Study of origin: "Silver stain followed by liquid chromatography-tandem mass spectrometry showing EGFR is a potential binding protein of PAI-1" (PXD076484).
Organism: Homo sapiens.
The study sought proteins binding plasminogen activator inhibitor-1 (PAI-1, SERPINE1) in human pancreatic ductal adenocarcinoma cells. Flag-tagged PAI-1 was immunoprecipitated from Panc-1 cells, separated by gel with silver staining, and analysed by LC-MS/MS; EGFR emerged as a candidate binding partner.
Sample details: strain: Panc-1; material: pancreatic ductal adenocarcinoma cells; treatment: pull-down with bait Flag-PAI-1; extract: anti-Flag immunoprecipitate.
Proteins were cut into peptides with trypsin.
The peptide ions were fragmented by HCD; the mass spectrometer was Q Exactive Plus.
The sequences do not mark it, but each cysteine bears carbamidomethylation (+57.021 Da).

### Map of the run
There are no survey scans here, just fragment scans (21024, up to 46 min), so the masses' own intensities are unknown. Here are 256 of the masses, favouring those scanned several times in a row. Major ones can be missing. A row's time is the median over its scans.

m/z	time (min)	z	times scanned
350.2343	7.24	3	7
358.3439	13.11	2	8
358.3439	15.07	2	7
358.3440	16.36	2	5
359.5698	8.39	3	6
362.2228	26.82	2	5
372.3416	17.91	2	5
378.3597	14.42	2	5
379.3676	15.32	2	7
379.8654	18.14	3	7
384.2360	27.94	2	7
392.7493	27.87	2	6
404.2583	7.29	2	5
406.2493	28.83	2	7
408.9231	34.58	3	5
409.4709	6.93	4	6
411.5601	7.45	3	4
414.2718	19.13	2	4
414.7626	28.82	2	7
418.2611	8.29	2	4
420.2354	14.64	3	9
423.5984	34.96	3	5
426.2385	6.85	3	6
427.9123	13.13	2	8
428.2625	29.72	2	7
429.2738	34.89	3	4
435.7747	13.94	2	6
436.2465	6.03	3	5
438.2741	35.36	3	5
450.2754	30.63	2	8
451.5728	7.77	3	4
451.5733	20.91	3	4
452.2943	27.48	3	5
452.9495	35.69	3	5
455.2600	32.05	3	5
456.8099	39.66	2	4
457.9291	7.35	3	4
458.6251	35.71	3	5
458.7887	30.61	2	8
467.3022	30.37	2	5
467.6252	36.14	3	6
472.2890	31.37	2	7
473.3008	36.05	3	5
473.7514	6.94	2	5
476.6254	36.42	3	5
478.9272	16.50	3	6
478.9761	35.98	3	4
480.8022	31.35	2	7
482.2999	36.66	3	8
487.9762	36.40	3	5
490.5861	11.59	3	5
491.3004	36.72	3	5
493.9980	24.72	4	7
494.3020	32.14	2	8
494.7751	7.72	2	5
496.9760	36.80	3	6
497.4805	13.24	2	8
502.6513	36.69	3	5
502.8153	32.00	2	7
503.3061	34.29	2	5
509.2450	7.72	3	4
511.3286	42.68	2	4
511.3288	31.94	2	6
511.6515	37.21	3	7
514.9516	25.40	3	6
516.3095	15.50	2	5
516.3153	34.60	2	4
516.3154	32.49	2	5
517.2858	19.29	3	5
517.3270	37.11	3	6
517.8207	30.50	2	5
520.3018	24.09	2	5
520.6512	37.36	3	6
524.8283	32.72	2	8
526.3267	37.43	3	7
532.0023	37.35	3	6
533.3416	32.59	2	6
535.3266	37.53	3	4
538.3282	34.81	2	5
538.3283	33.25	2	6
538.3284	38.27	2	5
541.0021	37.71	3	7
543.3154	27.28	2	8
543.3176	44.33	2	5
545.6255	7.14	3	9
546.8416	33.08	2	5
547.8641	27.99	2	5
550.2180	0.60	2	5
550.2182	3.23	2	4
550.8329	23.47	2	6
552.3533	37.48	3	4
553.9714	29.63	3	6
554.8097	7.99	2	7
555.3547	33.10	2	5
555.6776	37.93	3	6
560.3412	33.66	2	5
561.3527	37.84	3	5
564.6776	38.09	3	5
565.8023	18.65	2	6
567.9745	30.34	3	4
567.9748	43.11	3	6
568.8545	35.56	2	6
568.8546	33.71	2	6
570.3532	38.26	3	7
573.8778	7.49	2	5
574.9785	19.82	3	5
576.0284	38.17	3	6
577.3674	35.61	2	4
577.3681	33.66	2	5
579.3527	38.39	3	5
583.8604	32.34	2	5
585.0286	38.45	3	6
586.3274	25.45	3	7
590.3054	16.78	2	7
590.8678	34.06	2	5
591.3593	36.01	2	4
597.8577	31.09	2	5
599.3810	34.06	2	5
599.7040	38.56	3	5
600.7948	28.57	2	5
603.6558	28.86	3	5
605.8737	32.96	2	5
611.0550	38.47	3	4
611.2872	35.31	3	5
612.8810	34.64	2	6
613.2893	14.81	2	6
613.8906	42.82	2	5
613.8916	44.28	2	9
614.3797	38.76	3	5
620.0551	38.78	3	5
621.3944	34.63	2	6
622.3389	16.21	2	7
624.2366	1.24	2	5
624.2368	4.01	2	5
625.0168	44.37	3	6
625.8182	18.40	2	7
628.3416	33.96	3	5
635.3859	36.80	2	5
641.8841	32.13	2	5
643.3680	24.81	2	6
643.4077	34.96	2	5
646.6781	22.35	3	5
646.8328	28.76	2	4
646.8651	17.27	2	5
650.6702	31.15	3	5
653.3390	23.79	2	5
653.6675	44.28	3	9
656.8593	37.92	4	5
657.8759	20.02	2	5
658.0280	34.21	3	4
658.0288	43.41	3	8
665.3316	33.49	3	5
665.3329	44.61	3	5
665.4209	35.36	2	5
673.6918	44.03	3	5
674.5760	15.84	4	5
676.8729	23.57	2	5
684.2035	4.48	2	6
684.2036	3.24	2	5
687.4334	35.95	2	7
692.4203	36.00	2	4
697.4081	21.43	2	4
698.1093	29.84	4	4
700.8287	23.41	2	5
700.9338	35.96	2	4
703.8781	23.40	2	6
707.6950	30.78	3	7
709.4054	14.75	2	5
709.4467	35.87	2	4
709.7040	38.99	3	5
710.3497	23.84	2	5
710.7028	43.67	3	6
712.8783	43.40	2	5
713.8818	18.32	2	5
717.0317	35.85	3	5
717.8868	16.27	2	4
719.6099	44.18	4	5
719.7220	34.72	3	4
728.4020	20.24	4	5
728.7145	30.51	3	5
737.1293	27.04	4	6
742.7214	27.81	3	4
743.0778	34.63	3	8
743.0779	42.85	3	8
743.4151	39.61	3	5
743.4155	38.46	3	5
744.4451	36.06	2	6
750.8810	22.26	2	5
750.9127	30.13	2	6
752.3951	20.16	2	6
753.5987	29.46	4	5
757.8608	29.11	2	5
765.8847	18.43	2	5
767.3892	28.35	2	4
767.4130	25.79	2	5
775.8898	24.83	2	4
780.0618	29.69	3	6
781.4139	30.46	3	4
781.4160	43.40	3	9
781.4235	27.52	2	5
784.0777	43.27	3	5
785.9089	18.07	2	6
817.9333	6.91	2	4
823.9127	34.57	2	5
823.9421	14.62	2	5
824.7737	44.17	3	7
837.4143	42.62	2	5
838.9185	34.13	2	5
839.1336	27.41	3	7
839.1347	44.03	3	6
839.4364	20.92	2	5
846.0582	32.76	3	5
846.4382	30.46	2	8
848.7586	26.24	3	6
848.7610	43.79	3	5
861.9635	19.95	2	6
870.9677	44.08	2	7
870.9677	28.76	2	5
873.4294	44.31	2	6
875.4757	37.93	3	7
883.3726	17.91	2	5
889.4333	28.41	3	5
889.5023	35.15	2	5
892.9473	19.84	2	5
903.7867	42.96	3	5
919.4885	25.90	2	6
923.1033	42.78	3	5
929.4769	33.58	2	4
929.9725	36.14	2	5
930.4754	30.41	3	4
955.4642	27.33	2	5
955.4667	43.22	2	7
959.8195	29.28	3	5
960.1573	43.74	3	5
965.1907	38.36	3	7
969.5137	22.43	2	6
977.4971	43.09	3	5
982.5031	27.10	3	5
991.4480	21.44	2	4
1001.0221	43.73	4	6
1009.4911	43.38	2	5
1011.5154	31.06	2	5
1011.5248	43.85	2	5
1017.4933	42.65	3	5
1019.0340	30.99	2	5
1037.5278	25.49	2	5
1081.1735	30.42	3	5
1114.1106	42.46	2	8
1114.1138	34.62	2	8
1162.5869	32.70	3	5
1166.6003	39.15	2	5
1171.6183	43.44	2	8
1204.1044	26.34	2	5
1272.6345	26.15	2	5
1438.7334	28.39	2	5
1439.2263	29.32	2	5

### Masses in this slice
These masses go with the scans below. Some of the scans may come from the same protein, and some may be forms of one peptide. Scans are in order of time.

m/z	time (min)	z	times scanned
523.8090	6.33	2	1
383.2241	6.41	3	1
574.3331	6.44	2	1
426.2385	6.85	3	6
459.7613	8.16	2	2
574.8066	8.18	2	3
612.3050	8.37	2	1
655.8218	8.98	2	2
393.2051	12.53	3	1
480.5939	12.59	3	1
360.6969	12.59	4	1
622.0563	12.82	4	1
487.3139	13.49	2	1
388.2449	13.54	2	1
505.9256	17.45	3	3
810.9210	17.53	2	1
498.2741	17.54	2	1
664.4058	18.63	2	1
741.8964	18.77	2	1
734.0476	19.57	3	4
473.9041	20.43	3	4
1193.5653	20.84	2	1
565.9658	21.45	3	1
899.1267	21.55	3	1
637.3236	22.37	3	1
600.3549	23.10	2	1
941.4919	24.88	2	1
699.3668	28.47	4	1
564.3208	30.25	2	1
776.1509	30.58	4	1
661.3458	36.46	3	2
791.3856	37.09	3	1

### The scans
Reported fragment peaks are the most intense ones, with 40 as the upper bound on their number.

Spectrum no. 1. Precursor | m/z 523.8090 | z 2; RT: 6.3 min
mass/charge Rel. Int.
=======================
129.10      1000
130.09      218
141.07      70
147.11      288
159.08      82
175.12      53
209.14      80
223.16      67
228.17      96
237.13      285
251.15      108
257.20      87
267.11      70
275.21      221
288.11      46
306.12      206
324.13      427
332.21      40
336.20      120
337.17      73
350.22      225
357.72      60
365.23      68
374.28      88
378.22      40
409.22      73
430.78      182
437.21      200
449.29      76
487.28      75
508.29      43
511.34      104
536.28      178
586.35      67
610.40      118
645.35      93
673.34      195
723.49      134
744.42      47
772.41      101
Peak assignments: y1 +K 147.11, y2 +K 275.21, y3 +V 374.28, y4 +H 511.34, y5 +V 610.40, y6 +L 723.49, y7^2 +H 430.78, b3 +GEH 324.13, b4 +L 437.21, b5 +V 536.28, b6 +H 673.34, b6^2 337.17, b7 +V 772.41, y1-H2O 129.10, y1-NH3 130.09, y2-H2O 257.20, b3-H2O 306.12, a2 159.08, a4 409.22, a5 508.29, a6 645.35, a7 744.42, VH-CO internal 209.14, HL-CO internal 223.16, VK internal 228.17, VH internal 237.13, HL internal 251.15, EH internal 267.11, VHV internal 336.20, HLV internal 350.22, HVK internal 365.23, LVHV internal 449.29, HLVH internal 487.28
Shortlist:
1. GEHLVHVKK: 99%
Source protein: Filamin-A (FLNA, P21333)

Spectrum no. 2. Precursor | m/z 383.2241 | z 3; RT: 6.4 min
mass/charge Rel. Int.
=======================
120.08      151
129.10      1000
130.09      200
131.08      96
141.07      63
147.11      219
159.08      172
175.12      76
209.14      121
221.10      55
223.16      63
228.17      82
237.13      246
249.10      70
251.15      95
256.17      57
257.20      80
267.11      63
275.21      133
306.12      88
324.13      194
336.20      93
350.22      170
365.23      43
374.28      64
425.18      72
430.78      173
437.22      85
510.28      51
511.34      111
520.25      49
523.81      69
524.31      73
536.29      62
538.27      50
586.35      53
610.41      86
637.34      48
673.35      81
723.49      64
Relative to scan 1, the neutral mass is about 101.05 Da heavier. Shared peaks include scan 1's y1, y2, y3, y4, y5, y6 and y7^2. Shifted by that mass: that scan's b3 to 425.18 (b4 here), b4 to 538.27 (b5 here), b5 to 637.34 (b6 here).
Peak assignments: y1 +K 147.11, y2 +K 275.21, y3 +V 374.28, y4 +H 511.34, y4^2 256.17, y5 +V 610.41, y6 +L 723.49, y7^2 +H 430.78, y9^2 +GE 523.81, b2 +TG 159.08, b4 +EH 425.18, b5 +L 538.27, b6 +V 637.34, y1-H2O 129.10, y1-NH3 130.09, y2-H2O 257.20, b2-H2O 141.07, b5-H2O 520.25, a2 131.08, GEH-H2O internal 306.12, GEH internal 324.13, VHV internal 336.20, HLV internal 350.22, HVK internal 365.23, GEHL internal 437.22, y9^2 isotope 524.31
Shortlist:
1. TGEHLVHVKK: 99%
Source protein: Filamin-A (FLNA, P21333)

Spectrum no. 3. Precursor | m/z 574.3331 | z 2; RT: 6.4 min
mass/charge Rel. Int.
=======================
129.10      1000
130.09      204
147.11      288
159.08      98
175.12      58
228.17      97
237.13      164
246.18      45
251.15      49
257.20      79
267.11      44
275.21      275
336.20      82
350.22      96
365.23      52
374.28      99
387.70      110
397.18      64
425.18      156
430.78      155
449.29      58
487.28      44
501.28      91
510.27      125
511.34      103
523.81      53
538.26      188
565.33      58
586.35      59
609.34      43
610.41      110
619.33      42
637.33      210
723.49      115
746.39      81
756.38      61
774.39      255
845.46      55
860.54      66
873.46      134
The same neutral mass as scan 2, in a different charge state and at about the same time. Shared peaks include scan 2's y1, y2, y3, y4, y5, y6, y7^2 and y9^2.
Peak assignments: y1 +K 147.11, y2 +K 275.21, y3 +V 374.28, y4 +H 511.34, y5 +V 610.41, y6 +L 723.49, y7 +H 860.54, y7^2 430.78, y9^2 +GE 523.81, b2 +TG 159.08, b4 +EH 425.18, b5 +L 538.26, b6 +V 637.33, b7 +H 774.39, b7^2 387.70, b8 +V 873.46, b9^2 +K 501.28, y1-H2O 129.10, y1-NH3 130.09, y2-H2O 257.20, b6-H2O 619.33, b7-H2O 756.38, a4 397.18, a6 609.34, a7 746.39, a8 845.46, parent-H2O^2 565.33, VK internal 228.17, VH internal 237.13, HL internal 251.15, EH internal 267.11, VHV internal 336.20, HLV internal 350.22, HVK internal 365.23, LVHV internal 449.29, HLVH internal 487.28
Shortlist:
1. TGEHLVHVKK: 99%
Source protein: Filamin-A (FLNA, P21333)

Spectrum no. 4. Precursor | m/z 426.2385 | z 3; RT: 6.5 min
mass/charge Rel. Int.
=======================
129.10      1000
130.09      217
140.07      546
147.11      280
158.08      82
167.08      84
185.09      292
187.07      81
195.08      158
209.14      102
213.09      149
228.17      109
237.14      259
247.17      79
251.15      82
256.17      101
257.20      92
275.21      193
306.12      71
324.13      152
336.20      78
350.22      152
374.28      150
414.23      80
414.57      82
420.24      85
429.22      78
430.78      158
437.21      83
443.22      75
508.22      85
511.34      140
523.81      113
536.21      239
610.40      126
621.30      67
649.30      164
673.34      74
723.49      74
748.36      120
Against scan 3, the neutral mass is about 129.04 Da heavier. Shared peaks include that scan's y1, y2, y3, y4, y5, y6, y7^2 and y9^2.
Peak assignments: y1 +K 147.11, y2 +K 275.21, y3 +V 374.28, y4 +H 511.34, y4^2 256.17, y5 +V 610.40, y6 +L 723.49, y7^2 +H 430.78, y9^2 +GE 523.81, y1-H2O 129.10, y1-NH3 130.09, y2-H2O 257.20, b2-H2O 213.09, b5-H2O 536.21, b6-H2O 649.30, b7-H2O 748.36, b8-H2O^2 443.22, parent-H2O^3 420.24, GEH-H2O internal 306.12, GEH internal 324.13, VHV internal 336.20, HLV internal 350.22, GEHL internal 437.21
Shortlist:
1. ETGEHLVHVKK: 99%
Source protein: Filamin-A (FLNA, P21333)

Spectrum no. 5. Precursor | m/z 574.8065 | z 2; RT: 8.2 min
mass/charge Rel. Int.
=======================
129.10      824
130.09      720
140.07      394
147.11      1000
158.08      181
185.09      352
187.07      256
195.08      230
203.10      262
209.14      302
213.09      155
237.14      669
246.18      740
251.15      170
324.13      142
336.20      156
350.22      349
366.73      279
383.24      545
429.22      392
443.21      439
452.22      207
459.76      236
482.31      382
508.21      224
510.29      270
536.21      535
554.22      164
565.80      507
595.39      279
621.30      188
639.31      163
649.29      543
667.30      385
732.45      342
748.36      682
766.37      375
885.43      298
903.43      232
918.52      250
Relative to scan 4, this peptide measures about 128.10 Da lighter. Shared peaks include scan 4's y1. Moved by the same mass, divided by the ion's charge: scan 4's y3 to 246.18 (y2 here), y4 to 383.24 (y3 here), y5 to 482.31 (y4 here), y6 to 595.39 (y5 here), y7^2 to 366.73 (y6^2 here).
Peak assignments: y1 +K 147.11, y2 +V 246.18, y3 +H 383.24, y4 +V 482.31, y5 +L 595.39, y6 +H 732.45, y6^2 366.73, y8 +GE 918.52, y8^2 459.76, y9^2 +T 510.29, b5 554.22, b6 +L 667.30, b7 +V 766.37, b8 +H 903.43, b8^2 452.22, y1-H2O 129.10, y1-NH3 130.09, b2-H2O 213.09, b5-H2O 536.21, b6-H2O 649.29, b7-H2O 748.36, b8-H2O 885.43, b8-H2O^2 443.21, a2 203.10, a6 639.31, parent-H2O^2 565.80, GE internal 187.07, VH-CO internal 209.14, VH internal 237.14, HL internal 251.15, GEH internal 324.13, VHV internal 336.20, HLV internal 350.22
Shortlist:
1. ETGEHLVHVK: 99%
Source protein: Filamin-A (FLNA, P21333)

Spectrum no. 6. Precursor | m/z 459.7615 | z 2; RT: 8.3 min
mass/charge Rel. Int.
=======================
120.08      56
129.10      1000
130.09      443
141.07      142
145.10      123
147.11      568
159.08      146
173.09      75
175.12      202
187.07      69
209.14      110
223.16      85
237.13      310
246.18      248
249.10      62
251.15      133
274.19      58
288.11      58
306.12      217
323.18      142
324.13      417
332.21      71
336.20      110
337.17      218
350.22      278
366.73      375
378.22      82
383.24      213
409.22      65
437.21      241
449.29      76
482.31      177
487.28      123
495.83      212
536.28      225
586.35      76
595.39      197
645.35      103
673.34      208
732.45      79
Against scan 1, the neutral mass is about 128.09 Da lighter. Recurring here: that scan's b3, b4, b5, b6, b6^2 and y1. Shifted by that mass, divided by the ion's charge: scan 1's y3 to 246.18 (y2 here), y4 to 383.24 (y3 here), y5 to 482.31 (y4 here), y6 to 595.39 (y5 here), y7^2 to 366.73 (y6^2 here).
Peak assignments: y1 +K 147.11, y2 +V 246.18, y3 +H 383.24, y4 +V 482.31, y5 +L 595.39, y6 +H 732.45, y6^2 366.73, b2 +GE 187.07, b3 +H 324.13, b4 +L 437.21, b5 +V 536.28, b6 +H 673.34, b6^2 337.17, y1-H2O 129.10, y1-NH3 130.09, b3-H2O 306.12, a2 159.08, a4 409.22, a6 645.35, VH-CO internal 209.14, HL-CO internal 223.16, VH internal 237.13, HL internal 251.15, VHV internal 336.20, HLV internal 350.22, LVHV internal 449.29, HLVH internal 487.28
Shortlist:
1. GEHLVHVK: 99%
Source protein: Filamin-A (FLNA, P21333)

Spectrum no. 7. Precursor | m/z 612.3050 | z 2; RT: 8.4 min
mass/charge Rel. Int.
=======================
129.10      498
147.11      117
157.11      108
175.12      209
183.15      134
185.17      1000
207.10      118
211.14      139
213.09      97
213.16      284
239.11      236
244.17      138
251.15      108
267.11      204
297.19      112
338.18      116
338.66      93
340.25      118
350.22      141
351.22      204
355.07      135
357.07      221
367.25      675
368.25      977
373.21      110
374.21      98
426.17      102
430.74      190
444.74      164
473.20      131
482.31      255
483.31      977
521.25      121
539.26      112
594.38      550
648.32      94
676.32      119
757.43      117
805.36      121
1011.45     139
Peak assignments: y2 +TS 207.10, y4 +HE 473.20, y9 1011.45, b2 +LV 213.16, b8^2 444.74, a2 185.17
Shortlist:
1. LVSNHSLHETS: 50%
Source protein: Filamin-A (FLNA, P21333), if the peptide is right

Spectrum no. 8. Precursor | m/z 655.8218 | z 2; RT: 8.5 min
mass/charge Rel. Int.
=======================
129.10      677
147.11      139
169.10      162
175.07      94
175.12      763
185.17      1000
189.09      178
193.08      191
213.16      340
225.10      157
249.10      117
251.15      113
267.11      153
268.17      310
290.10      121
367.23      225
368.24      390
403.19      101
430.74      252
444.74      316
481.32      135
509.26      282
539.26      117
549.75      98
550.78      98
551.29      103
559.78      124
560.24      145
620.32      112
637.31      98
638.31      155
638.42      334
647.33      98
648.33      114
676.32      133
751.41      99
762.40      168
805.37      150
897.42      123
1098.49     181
Peak assignments: y2 +SS 193.08, y5 +HET 560.24, y8 +HSL 897.42, y10 +SN 1098.49, y10^2 549.75, b2 +LV 213.16, b7 751.41, b8^2 +H 444.74, b9^2 +E 509.26, b10^2 +T 559.78, y2-H2O 175.07, b6-H2O 620.32, b10-H2O^2 550.78, a2 185.17, b10-H2O^2 isotope 551.29
Shortlist:
1. LVSNHSLHETSS: 99%
Source protein: Filamin-A (FLNA, P21333)

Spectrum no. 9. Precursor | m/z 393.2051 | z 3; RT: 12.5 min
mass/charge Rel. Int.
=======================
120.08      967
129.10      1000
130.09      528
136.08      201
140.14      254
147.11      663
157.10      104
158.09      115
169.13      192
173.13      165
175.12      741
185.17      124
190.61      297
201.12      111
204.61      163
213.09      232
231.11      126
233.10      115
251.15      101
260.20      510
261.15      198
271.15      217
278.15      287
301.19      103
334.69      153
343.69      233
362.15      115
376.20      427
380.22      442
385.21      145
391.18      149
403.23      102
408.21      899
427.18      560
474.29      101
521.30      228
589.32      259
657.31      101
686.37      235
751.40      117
Peak assignments: y1 +K 147.11, y2 +M 278.15, y5 +FTM 657.31, b2 +RN 271.15, b3 +H 408.21, b3^2 204.61, b4 +L 521.30, b4^2 261.15, b5^2 +F 334.69, b6^2 +T 385.21, y1-H2O 129.10, y1-NH3 130.09, b3-NH3 391.18, b6-H2O 751.40, b6-H2O^2 376.20, a3 380.22, TM internal 233.10, HL internal 251.15, immonium F 120.08
Shortlist:
1. RNHLFTMMK: 99%
Source protein: a variant or close relative of Zinc finger ZZ-type and EF-hand domain-containing protein 1 (ZZEF1, O43149)

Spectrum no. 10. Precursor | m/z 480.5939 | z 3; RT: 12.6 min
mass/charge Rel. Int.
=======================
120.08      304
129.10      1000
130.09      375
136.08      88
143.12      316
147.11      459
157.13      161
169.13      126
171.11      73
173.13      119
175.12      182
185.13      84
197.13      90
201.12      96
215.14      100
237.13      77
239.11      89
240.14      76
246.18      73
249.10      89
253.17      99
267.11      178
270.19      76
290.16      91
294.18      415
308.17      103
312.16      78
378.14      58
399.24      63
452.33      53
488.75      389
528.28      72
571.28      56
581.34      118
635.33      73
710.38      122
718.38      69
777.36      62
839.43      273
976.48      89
Peak assignments: y1 +K 147.11, y2 +F 294.18, y10^2 635.33, b2 +AV 171.11, b3 +H 308.17, y1-H2O 129.10, y1-NH3 130.09, b3-H2O 290.16, a2 143.12, PVD internal 312.16, EIR internal 399.24, EEIR internal 528.28, immonium F 120.08
Shortlist:
1. AVHEEIRPVDFK: 90%
Source protein: Zinc finger ZZ-type and EF-hand domain-containing protein 1 (ZZEF1, O43149)

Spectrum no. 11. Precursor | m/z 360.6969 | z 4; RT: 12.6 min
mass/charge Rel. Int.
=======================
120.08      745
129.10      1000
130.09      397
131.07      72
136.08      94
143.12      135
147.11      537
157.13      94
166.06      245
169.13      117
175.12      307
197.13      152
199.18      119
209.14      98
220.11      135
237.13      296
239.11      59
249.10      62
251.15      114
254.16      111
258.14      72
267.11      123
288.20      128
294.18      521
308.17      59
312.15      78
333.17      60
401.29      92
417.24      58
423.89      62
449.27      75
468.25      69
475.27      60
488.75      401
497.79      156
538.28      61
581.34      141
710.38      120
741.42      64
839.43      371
Same neutral mass as scan 10, at another charge and at about the same time. Recurring here: scan 10's b3, y1 and y2.
Peak assignments: y1 +K 147.11, y2 +F 294.18, y10^3 423.89, b3 +AVH 308.17, y1-H2O 129.10, y1-NH3 130.09, a2 143.12, PVD internal 312.15, RPVD internal 468.25, immonium F 120.08
Shortlist:
1. AVHEEIRPVDFK: 90%
Source protein: Zinc finger ZZ-type and EF-hand domain-containing protein 1 (ZZEF1, O43149)

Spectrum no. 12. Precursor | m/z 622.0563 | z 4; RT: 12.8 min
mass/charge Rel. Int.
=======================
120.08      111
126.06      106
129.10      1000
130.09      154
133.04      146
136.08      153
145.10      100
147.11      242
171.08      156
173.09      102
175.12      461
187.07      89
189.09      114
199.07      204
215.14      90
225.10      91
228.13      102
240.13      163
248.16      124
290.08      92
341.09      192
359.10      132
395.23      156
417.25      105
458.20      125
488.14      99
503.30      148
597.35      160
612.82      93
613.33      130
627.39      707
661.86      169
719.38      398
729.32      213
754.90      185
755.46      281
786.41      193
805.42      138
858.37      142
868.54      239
Peak assignments: y1 +R 175.12, y3 +NK 417.25, y5 +PL 627.39, y6 +Q 755.46, y7 +L 868.54, y8^2 +H 503.30, y10^2 +TS 597.35, y11^2 +E 661.86, y12^2 +D 719.38, y13^2 +A 754.90, y14^2 +T 805.42, b2-H2O 199.07, b3-H2O 359.10, b4-H2O 488.14, b6-H2O 729.32, b7-H2O 858.37, a2 189.09, TA-CO internal 145.10, TA internal 173.09, AD internal 187.07, SH internal 225.10, LN internal 228.13, CE internal 290.08, immonium C(cam) 133.04
Shortlist:
1. ESCEKLETADETSHLQPLNKR: 99%
Source protein: Zinc finger ZZ-type and EF-hand domain-containing protein 1 (ZZEF1, O43149)

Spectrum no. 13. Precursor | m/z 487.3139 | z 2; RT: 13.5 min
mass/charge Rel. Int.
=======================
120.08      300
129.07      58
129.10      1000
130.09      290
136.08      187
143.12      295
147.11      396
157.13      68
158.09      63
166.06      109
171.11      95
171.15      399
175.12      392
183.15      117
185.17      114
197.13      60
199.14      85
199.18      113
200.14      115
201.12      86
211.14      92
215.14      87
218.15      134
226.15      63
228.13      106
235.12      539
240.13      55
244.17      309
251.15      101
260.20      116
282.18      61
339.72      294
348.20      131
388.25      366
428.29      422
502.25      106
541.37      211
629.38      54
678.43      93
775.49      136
Peak assignments: y1 +K 147.11, y2 +A 218.15, y4 +PL 428.29, y5 +L 541.37, y6 +H 678.43, y6^2 339.72, y7 +P 775.49, y7^2 388.25, b2 +VV 199.14, y1-H2O 129.10, y1-NH3 130.09, y2-H2O 200.14, y2-NH3 201.12, a2 171.15, PLA internal 282.18, PHL internal 348.20, PHLPLA internal 629.38
Shortlist:
1. VVPHLPLAK: 99%
Source protein: Zinc finger ZZ-type and EF-hand domain-containing protein 1 (ZZEF1, O43149)

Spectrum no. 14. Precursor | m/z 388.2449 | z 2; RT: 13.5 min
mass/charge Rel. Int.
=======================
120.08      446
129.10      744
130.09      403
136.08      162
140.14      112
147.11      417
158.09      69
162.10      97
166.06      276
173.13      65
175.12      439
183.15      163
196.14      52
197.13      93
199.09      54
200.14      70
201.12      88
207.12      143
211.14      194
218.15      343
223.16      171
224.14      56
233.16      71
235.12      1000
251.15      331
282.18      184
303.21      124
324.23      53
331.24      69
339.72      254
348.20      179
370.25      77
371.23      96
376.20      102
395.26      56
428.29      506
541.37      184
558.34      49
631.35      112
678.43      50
Compared with scan 13, the neutral mass is about 198.14 Da lighter. The peaks in common include scan 13's y1, y2, y4, y5, y6 and y6^2.
Peak assignments: y1 +K 147.11, y2 +A 218.15, y3 +L 331.24, y4 +P 428.29, y5 +L 541.37, y6 +H 678.43, y6^2 339.72, b2 +PH 235.12, b3 +L 348.20, b5 +PL 558.34, y1-H2O 129.10, y1-NH3 130.09, y2-H2O 200.14, y2-NH3 201.12, a2 207.12, LP-CO internal 183.15, LP internal 211.14, HL-CO internal 223.16, HL internal 251.15, PLA internal 282.18, LPL internal 324.23, LPLA internal 395.26
Shortlist:
1. PHLPLAK: 99%
Source protein: Zinc finger ZZ-type and EF-hand domain-containing protein 1 (ZZEF1, O43149)

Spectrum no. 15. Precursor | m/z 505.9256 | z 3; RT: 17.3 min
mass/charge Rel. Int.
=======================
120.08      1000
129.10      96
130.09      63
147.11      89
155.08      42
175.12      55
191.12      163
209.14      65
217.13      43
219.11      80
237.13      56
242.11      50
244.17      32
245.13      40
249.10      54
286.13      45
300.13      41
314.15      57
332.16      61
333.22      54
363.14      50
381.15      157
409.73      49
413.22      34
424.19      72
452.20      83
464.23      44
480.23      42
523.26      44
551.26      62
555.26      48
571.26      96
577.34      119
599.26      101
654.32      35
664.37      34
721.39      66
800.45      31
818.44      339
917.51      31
Peak assignments: y1 +K 147.11, y5 577.34, y6 +S 664.37, y7 +G 721.39, y8 +P 818.44, y8^2 409.73, y9 +V 917.51, b2 +FA 219.11, b5 +DQH 599.26, b5^2 300.13, y1-H2O 129.10, y1-NH3 130.09, a2 191.12, a5 571.26, PG internal 155.08, HV-CO internal 209.14, PF-CO internal 217.13, HV internal 237.13, PGS internal 242.11, PF internal 245.13, SPF-H2O internal 314.15, SPF internal 332.16, DQH internal 381.15, immonium F 120.08
Shortlist:
1. FADQHVPGSPFSVK: 99%
Source protein: Filamin-A (FLNA, P21333)

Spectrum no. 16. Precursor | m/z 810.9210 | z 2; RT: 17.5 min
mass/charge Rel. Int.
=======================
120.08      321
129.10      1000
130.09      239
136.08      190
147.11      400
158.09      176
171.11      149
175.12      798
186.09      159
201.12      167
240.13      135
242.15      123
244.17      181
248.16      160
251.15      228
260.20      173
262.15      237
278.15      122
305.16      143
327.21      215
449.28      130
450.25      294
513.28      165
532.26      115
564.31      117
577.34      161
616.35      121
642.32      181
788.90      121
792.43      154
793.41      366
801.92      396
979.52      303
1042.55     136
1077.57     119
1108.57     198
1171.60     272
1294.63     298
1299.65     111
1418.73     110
Peak assignments: y1 +R 175.12, y3 +QF 450.25, y8 979.52, y9 +E 1108.57, y11 +GE 1294.63, b2 +LG 171.11, b3 +R 327.21, b5 +GE 513.28, b6 +E 642.32, b10 1042.55, b11 +E 1171.60, b12 +Q 1299.65, y1-NH3 158.09, y2-NH3 305.16, parent-H2O^2 801.92, VT internal 201.12, immonium F 120.08
Shortlist:
1. LGRGEESVTLEQFR: 99%
Source protein: Zinc finger ZZ-type and EF-hand domain-containing protein 1 (ZZEF1, O43149)

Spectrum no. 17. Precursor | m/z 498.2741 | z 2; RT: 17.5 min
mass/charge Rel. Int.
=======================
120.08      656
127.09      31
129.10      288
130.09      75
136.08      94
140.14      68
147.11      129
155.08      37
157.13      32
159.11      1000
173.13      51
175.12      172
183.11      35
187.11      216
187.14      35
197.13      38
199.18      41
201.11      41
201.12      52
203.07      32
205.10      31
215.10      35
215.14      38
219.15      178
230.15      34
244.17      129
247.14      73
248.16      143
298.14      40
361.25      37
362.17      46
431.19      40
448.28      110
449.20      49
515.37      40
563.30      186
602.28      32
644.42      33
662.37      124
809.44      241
Peak assignments: y1 +K 147.11, y2 +T 248.16, y3 +L 361.25, y4 +S 448.28, y5 +D 563.30, y6 +V 662.37, y7 +F 809.44, b2 +SV 187.11, y1-H2O 129.10, y1-NH3 130.09, y2-H2O 230.15, a2 159.11, SL-CO internal 173.13, SL-H2O internal 183.11, LT-CO internal 187.14, LT-H2O internal 197.13, SL internal 201.12, DS internal 203.07, VD internal 215.10, LT internal 215.14, VF-CO internal 219.15, VF internal 247.14, FVD internal 362.17, FVDS internal 449.20, immonium F 120.08
Shortlist:
1. SVFVDSLTK: 99%
Source protein: Filamin-A (FLNA, P21333)

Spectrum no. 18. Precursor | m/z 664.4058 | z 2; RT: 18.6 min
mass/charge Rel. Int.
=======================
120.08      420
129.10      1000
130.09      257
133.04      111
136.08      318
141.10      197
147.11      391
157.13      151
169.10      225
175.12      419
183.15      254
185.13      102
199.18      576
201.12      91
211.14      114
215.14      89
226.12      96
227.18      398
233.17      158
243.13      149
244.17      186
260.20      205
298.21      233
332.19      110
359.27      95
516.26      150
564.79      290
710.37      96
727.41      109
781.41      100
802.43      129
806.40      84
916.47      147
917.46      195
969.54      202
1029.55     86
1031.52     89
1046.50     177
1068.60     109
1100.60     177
Peak assignments: y1 +K 147.11, y2 +L 260.20, y3 +V 359.27, b7 727.41, b9 +LE 969.54, b10 +V 1068.60, y1-H2O 129.10, y1-NH3 130.09
Shortlist:
1. KAQAQSILEVLK: 90%
Source protein: Zinc finger ZZ-type and EF-hand domain-containing protein 1 (ZZEF1, O43149)

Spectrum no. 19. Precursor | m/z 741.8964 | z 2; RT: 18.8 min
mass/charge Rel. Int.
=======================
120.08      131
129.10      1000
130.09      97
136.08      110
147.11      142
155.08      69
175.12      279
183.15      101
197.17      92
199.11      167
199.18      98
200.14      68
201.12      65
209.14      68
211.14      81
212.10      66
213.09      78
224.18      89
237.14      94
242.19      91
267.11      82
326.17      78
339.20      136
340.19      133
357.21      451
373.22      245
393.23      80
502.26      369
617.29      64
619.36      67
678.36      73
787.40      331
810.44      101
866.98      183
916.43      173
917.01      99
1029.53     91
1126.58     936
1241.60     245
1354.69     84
Peak assignments: y1 +R 175.12, y3 +PT 373.22, y4 +E 502.26, y5 +D 617.29, y7 +GL 787.40, y8 +E 916.43, y9 +L 1029.53, y10 +P 1126.58, y11 +D 1241.60, y12 +L 1354.69, b2 +KL 242.19, b3 +D 357.21, b2-H2O 224.18, b3-H2O 339.20, b3-NH3 340.19, PL-CO internal 183.15, PT internal 199.11, PL internal 211.14, DP internal 213.09, LDP internal 326.17
Shortlist:
1. KLDPLEGLDEPTR: 99%
Source protein: Zinc finger ZZ-type and EF-hand domain-containing protein 1 (ZZEF1, O43149)

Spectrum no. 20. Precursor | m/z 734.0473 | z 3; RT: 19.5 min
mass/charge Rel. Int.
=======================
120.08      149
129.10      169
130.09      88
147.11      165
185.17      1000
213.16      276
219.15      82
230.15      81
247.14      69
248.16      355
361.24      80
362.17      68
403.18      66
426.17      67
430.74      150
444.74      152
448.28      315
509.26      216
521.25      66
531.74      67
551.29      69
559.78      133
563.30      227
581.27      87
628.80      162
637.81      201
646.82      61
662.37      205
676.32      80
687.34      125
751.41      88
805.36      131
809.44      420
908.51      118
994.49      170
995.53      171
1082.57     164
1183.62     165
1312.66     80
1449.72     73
Against scan 8, this peptide measures about 889.49 Da heavier. Shared peaks include scan 8's b2, b7, b9^2 and b10^2. Moved by the same mass, divided by the ion's charge: scan 8's y2 to 1082.57 (y10 here), y5 to 1449.72 (y13 here), y10^2 to 994.49 (y18^2 here).
Peak assignments: y1 +K 147.11, y2 +T 248.16, y3 +L 361.24, y4 +S 448.28, y5 +D 563.30, y6 +V 662.37, y7 +F 809.44, y8 +V 908.51, y10 +SS 1082.57, y11 +T 1183.62, y12 +E 1312.66, y13 +H 1449.72, y18^2 994.49, b2 +LV 213.16, b5 +SNH 551.29, b7 +SL 751.41, b9^2 +HE 509.26, b10^2 +T 559.78, b12^2 +SS 646.82, y1-H2O 129.10, y1-NH3 130.09, y2-H2O 230.15, b12-H2O^2 637.81, b13-H2O^2 687.34, a2 185.17, VF-CO internal 219.15, VF internal 247.14, FVD internal 362.17, SNHS internal 426.17, immonium F 120.08
Shortlist:
1. LVSNHSLHETSSVFVDSLTK: 99%
Source protein: Filamin-A (FLNA, P21333)

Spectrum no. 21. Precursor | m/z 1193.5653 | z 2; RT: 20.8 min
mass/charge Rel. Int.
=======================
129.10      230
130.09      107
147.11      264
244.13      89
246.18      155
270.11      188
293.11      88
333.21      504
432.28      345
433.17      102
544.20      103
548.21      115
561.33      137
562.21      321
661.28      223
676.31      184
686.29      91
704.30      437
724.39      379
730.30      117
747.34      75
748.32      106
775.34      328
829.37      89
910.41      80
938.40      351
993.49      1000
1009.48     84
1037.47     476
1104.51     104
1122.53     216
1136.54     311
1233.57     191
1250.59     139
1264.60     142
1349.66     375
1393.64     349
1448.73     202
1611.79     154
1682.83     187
Peak assignments: y1 +K 147.11, y2 +V 246.18, y3 +S 333.21, y4 +V 432.28, y5 +E 561.33, y6 +Y 724.39, y9 +PGD 993.49, y10 +E 1122.53, y11 +Q 1250.59, y12 +V 1349.66, y13 +V 1448.73, y14 +Y 1611.79, y15 +A 1682.83, b2 +KD 244.13, b5 +GSC 548.21, b7 +GV 704.30, b8 +A 775.34, b9 +Y 938.40, b10 +V 1037.47, b11 +V 1136.54, b12 +Q 1264.60, b13 +E 1393.64, y1-H2O 129.10, y1-NH3 130.09, y10-H2O 1104.51, y11-NH3 1233.57, b7-H2O 686.29, a7 676.31, a8 747.34, a9 910.41, a10 1009.48, PGD internal 270.11, YE internal 293.11, PGDY internal 433.17, PGDYE internal 562.21, PGDYEV internal 661.28
Shortlist:
1. KDGSCGVAYVVQEPGDYEVSVK: 99%
Source protein: Filamin-A (FLNA, P21333)

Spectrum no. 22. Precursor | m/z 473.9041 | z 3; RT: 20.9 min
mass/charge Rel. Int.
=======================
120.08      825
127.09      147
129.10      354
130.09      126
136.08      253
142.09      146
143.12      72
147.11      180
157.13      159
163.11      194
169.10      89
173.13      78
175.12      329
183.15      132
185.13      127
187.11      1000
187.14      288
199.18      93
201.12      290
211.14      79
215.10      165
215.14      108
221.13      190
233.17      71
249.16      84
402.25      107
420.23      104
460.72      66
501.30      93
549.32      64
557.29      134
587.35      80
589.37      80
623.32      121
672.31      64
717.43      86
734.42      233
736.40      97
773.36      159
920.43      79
Peak assignments: y1 +K 147.11, y3 +CI 420.23, y4 +H 557.29, y5 +D 672.31, y6 +T 773.36, y7 +F 920.43, y7^2 460.72, b2 +DV 215.10, y1-H2O 129.10, y1-NH3 130.09, a2 187.11, IA-CO internal 157.13, IA internal 185.13, immonium F 120.08
Shortlist:
1. DVIATFTDHCIK: 99%
Source protein: Zinc finger ZZ-type and EF-hand domain-containing protein 1 (ZZEF1, O43149)

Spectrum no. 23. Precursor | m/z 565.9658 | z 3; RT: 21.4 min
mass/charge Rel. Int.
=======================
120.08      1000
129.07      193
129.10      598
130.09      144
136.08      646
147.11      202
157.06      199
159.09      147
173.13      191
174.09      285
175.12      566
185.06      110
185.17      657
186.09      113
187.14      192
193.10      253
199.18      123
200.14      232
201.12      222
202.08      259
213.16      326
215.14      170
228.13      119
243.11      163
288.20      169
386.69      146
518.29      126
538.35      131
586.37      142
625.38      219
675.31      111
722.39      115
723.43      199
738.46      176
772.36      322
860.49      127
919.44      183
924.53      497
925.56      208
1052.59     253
Peak assignments: y1 +R 175.12, y2 +I 288.20, y4 +HI 538.35, y5 +S 625.38, y6 +L 738.46, y8 +GE 924.53, y9 +Q 1052.59, b2 +NS 202.08, b8 772.36, y9-NH3^2 518.29, b2-NH3 185.06, a2 174.09, GAN internal 243.11
Shortlist:
1. NSSGANLQGELSHIIR: 99%
Source protein: Zinc finger ZZ-type and EF-hand domain-containing protein 1 (ZZEF1, O43149)

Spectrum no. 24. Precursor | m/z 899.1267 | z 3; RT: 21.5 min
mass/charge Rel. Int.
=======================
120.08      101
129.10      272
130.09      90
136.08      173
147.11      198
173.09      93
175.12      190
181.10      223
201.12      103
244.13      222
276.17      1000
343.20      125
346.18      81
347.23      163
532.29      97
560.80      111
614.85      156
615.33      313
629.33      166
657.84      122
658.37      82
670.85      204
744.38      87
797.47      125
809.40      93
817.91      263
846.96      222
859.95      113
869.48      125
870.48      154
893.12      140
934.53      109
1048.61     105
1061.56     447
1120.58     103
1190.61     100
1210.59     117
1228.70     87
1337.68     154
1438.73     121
Peak assignments: y1 +R 175.12, y2 +T 276.17, y9 1061.56, y10 +E 1190.61, y11 +F 1337.68, y12 +T 1438.73, b8 797.47, b9 +H 934.53, b10^2 +E 532.29, b11 +G 1120.58, b11^2 560.80, b12^2 +H 629.33, b15^2 +TFE 817.91, b22^2 1210.59, y4-NH3^2 244.13, b2-NH3^2 120.08, b13-H2O^2 670.85, b14-H2O^2 744.38, b15-NH3^2 809.40, parent-H2O^3 893.12
Shortlist:
1. VRVSGQGLHEGHTFEPAEFIIDTR: 90%
Source protein: Filamin-A (FLNA, P21333)

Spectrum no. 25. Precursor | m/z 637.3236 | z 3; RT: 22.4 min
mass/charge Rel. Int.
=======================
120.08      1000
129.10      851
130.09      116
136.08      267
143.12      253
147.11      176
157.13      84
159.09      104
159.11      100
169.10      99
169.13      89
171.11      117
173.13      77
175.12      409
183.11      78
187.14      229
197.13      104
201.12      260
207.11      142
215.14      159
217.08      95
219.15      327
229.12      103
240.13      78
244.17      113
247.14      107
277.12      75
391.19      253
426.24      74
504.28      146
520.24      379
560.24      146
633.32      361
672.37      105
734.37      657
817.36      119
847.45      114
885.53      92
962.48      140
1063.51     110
Peak assignments: y1 +R 175.12, y3 +SE 391.19, y4 +E 520.24, y5 +L 633.32, y6 +T 734.37, y7 +I 847.45, y8 +D 962.48, b2 +FV 247.14, b4 +KE 504.28, b6 +PA 672.37, b9 +FED 1063.51, a2 219.15, PA internal 169.10, IT-CO internal 187.14, IT-H2O internal 197.13, DI-CO internal 201.12, IT internal 215.14, ES internal 217.08, DI internal 229.12, FE internal 277.12, KEPA internal 426.24, PAFED internal 560.24, immonium F 120.08
Shortlist:
1. FVKEPAFEDITLESER: 99%
Source protein: Pre-mRNA-processing factor 40 homolog A (PRPF40A, O75400)

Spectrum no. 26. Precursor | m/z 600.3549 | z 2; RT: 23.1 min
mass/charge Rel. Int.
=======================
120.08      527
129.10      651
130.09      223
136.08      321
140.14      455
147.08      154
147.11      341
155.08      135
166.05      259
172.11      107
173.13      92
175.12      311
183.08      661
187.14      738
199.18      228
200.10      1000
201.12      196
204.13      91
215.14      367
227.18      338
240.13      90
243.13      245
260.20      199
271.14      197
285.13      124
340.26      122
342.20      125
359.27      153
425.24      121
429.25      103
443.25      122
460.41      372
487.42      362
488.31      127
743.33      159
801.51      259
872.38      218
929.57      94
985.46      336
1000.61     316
Compared with scan 18, this peptide measures about 128.10 Da lighter. Recurring here: that scan's y1, y2 and y3.
Peak assignments: y1 +K 147.11, y2 +L 260.20, y3 +V 359.27, y4 +E 488.31, y7 +SIL 801.51, y8 +Q 929.57, y9 +A 1000.61, b2 +AQ 200.10, b3 +A 271.14, y1-H2O 129.10, y1-NH3 130.09, b2-NH3 183.08, a2 172.11, LEV internal 342.20, SILE internal 443.25
Shortlist:
1. AQAQSILEVLK: 99%
Source protein: Zinc finger ZZ-type and EF-hand domain-containing protein 1 (ZZEF1, O43149)

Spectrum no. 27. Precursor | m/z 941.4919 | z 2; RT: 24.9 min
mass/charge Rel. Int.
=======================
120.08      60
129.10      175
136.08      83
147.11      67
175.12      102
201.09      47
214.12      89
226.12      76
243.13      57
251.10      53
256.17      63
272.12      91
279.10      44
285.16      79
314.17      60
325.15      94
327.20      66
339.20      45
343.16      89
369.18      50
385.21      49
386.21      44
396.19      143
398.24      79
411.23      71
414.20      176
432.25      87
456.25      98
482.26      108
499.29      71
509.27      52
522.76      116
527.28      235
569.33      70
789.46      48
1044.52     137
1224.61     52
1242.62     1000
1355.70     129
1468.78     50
Peak assignments: y1 +R 175.12, y9 1044.52, y9^2 522.76, y11 +PT 1242.62, y12 +L 1355.70, y13 +L 1468.78, b2 +EA 201.09, b3 +A 272.12, b4 +A 343.16, b5 +A 414.20, b6 +L 527.28, y11-H2O 1224.61, b4-H2O 325.15, b5-H2O 396.19, b6-H2O 509.27, a5 386.21, a6 499.29, AAA internal 214.12, AAL internal 256.17, AAAA internal 285.16, AAAL internal 327.20
Shortlist:
1. EAAAALLPTPPCESLVSR: 90%
Source protein: Zinc finger ZZ-type and EF-hand domain-containing protein 1 (ZZEF1, O43149)

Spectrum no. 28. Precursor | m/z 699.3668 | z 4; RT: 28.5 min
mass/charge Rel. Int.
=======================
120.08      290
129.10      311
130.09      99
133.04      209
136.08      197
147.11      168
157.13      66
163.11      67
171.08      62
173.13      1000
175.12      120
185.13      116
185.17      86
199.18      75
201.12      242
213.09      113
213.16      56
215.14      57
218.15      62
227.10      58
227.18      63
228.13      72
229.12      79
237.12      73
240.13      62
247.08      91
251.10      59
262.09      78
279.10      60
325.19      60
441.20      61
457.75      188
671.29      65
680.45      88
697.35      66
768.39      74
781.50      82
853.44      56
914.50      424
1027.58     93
Peak assignments: y1 +K 147.11, y2 +A 218.15, y8 914.50, y8^2 457.75, y9 +L 1027.58, b2 +SL 201.12, y1-H2O 129.10, y1-NH3 130.09, a2 173.13, LA-CO internal 157.13, LA internal 185.13, LL-CO internal 199.18, DP internal 213.09, PE internal 227.10, LL internal 227.18, GGL internal 228.13, DL internal 229.12, CT internal 262.09, PGGL internal 325.19, PEKNDL internal 697.35, immonium F 120.08, immonium C(cam) 133.04, immonium Y 136.08
Shortlist:
1. SLCTYFSDKDPGGLLLLPEKNDLAK: 60%
Source protein: Zinc finger ZZ-type and EF-hand domain-containing protein 1 (ZZEF1, O43149), if the peptide is right

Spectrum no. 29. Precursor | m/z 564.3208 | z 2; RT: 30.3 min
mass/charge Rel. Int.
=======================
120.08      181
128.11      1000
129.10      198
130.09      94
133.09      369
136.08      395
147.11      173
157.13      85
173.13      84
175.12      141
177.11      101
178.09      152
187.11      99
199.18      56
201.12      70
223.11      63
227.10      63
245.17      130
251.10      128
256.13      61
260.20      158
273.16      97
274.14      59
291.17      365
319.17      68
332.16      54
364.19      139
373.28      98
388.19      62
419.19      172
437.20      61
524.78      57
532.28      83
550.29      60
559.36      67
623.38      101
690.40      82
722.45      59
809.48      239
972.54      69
Peak assignments: y1 +K 147.11, y2 +L 260.20, y3 +L 373.28, y5 +SY 623.38, y6 +V 722.45, y7 +S 809.48, y8 +Y 972.54, b2 +(+42.01)-LY 319.17, y1-H2O 129.10, y1-NH3 130.09, b3-H2O 388.19, a1 128.11, a2 291.17, SV internal 187.11, YS-CO internal 223.11, YS internal 251.10, SVS-H2O internal 256.13, SVS internal 274.14, SYL internal 364.19, YSVS internal 437.20, immonium Y 136.08
Shortlist:
1. (+42.01)-LYSVSYLLK: 85%
Source protein: Filamin-A (FLNA, P21333)

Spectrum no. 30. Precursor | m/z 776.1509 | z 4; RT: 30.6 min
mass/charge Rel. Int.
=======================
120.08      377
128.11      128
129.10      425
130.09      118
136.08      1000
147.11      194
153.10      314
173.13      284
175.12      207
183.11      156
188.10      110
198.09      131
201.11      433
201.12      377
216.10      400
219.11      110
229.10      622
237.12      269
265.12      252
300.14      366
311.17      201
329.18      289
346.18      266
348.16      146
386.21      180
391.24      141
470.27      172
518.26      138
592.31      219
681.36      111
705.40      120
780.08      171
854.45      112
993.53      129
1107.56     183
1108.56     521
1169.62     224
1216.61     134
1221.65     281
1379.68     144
Peak assignments: y1 +K 147.11, y3 +PF 391.24, y6 +GGS 592.31, y7 +I 705.40, y12 1216.61, y13 +Y 1379.68, y16^2 +SIK 854.45, y22^2 1169.62, y22^3 780.08, b2 +VT 201.12, y1-H2O 129.10, y1-NH3 130.09, y5-NH3 518.26, b2-H2O 183.11, b3-H2O 346.18, a2 173.13, PM-CO internal 201.11, PM internal 229.10, TY-CO internal 237.12, TY internal 265.12, PMA internal 300.14, immonium F 120.08, immonium Y 136.08
Shortlist:
1. VTYTPMAPGSYLISIKYGGPYHIGGSPFK: 90%
Source protein: Filamin-A (FLNA, P21333)

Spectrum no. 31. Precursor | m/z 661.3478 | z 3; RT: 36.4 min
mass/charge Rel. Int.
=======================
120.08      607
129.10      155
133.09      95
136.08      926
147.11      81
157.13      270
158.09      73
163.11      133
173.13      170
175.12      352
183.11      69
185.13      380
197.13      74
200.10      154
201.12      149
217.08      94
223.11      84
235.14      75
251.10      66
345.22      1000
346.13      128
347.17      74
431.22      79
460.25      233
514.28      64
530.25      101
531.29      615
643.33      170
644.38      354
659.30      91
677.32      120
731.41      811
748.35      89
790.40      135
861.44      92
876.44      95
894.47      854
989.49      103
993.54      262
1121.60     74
Peak assignments: y1 +R 175.12, y3 +GI 345.22, y4 +D 460.25, y5 +A 531.29, y6 +L 644.38, y7 +S 731.41, y8 +Y 894.47, y9 +V 993.54, y10 +Q 1121.60, b2 +IA 185.13, b6 643.33, b7 +F 790.40, b8 +A 861.44, b9 +Q 989.49, y1-NH3 158.09, a2 157.13, LS-CO internal 173.13, LS-H2O internal 183.11, AQ internal 200.10, LS internal 201.12, SE internal 217.08, YS-CO internal 223.11, YS internal 251.10, SEE internal 346.13, FAQ internal 347.17, immonium F 120.08, immonium Y 136.08
Shortlist:
1. IALSEEFAQVYSLADGIR: 99%
Source protein: Zinc finger ZZ-type and EF-hand domain-containing protein 1 (ZZEF1, O43149)

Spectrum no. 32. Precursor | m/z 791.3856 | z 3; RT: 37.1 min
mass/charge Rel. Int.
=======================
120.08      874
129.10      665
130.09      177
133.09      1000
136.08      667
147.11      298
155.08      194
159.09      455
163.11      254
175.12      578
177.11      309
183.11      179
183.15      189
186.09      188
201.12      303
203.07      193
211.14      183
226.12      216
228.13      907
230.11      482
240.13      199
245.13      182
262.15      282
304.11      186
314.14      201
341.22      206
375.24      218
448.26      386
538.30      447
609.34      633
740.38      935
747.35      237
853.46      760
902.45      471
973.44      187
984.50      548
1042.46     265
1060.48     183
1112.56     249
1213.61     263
Peak assignments: y1 +R 175.12, y2 +S 262.15, y3 +L 375.24, y4 +Y 538.30, y5 +A 609.34, y6 +M 740.38, y7 +L 853.46, y8 +M 984.50, y9 +Q 1112.56, y10 +T 1213.61, b2 +SD 203.07, b3 +T 304.11, b7 747.35, b10 +PES 1060.48, VT-H2O internal 183.11, VT internal 201.12, TQ internal 230.11, SPE internal 314.14, immonium Y 136.08
Shortlist:
1. SDTLKDSPESVTQMLMAYLSR: 99%
Source protein: Rho GTPase-activating protein 32 (ARHGAP32, A7KAX9)

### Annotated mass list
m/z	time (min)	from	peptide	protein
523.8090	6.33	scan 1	GEHLVHVKK	FLNA
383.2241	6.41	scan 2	TGEHLVHVKK	FLNA
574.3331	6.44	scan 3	TGEHLVHVKK	FLNA
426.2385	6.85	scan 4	ETGEHLVHVKK	FLNA
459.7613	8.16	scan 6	GEHLVHVK	FLNA
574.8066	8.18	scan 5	ETGEHLVHVK	FLNA
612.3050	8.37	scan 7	LVSNHSLHETS (uncertain)	FLNA, if the peptide is right
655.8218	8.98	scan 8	LVSNHSLHETSS	FLNA
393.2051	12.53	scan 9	RNHLFTMMK	a variant or close relative of ZZEF1
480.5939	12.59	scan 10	AVHEEIRPVDFK	ZZEF1
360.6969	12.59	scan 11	AVHEEIRPVDFK	ZZEF1
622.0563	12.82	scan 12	ESCEKLETADETSHLQPLNKR	ZZEF1
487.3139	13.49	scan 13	VVPHLPLAK	ZZEF1
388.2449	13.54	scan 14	PHLPLAK	ZZEF1
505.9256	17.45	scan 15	FADQHVPGSPFSVK	FLNA
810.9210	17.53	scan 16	LGRGEESVTLEQFR	ZZEF1
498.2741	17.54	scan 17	SVFVDSLTK	FLNA
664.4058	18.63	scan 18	KAQAQSILEVLK	ZZEF1
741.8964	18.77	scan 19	KLDPLEGLDEPTR	ZZEF1
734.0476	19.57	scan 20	LVSNHSLHETSSVFVDSLTK	FLNA
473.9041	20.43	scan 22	DVIATFTDHCIK	ZZEF1
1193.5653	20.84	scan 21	KDGSCGVAYVVQEPGDYEVSVK	FLNA
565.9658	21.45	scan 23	NSSGANLQGELSHIIR	ZZEF1
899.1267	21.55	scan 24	VRVSGQGLHEGHTFEPAEFIIDTR	FLNA
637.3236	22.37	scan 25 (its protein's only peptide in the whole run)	FVKEPAFEDITLESER	PRPF40A (rests on one peptide)
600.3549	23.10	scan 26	AQAQSILEVLK	ZZEF1
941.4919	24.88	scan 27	EAAAALLPTPPCESLVSR	ZZEF1
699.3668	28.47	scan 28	SLCTYFSDKDPGGLLLLPEKNDLAK (uncertain)	ZZEF1, if the peptide is right
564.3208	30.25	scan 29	(+42.01)-LYSVSYLLK	FLNA
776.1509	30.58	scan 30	VTYTPMAPGSYLISIKYGGPYHIGGSPFK	FLNA
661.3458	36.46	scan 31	IALSEEFAQVYSLADGIR	ZZEF1
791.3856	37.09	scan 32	SDTLKDSPESVTQMLMAYLSR	ARHGAP32

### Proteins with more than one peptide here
- Scans 1, 2, 3, 4, 5, 6, 8, 15, 17, 20, 21, 24, 29 and 30: 13 peptides of Filamin-A (FLNA, P21333). These scans cover residues 2015-2025, 2050-2073, 2120-2133, 2289-2310, 2485-2513, 2521-2540 and 2613-2621 of its 2647 residues. Scan 7 may belong here too.
- Scans 9, 10, 11, 12, 13, 14, 16, 18, 19, 22, 23, 26, 27 and 31: 13 peptides of Zinc finger ZZ-type and EF-hand domain-containing protein 1 (ZZEF1, O43149) or of its close relatives. Scan 28 may belong here too.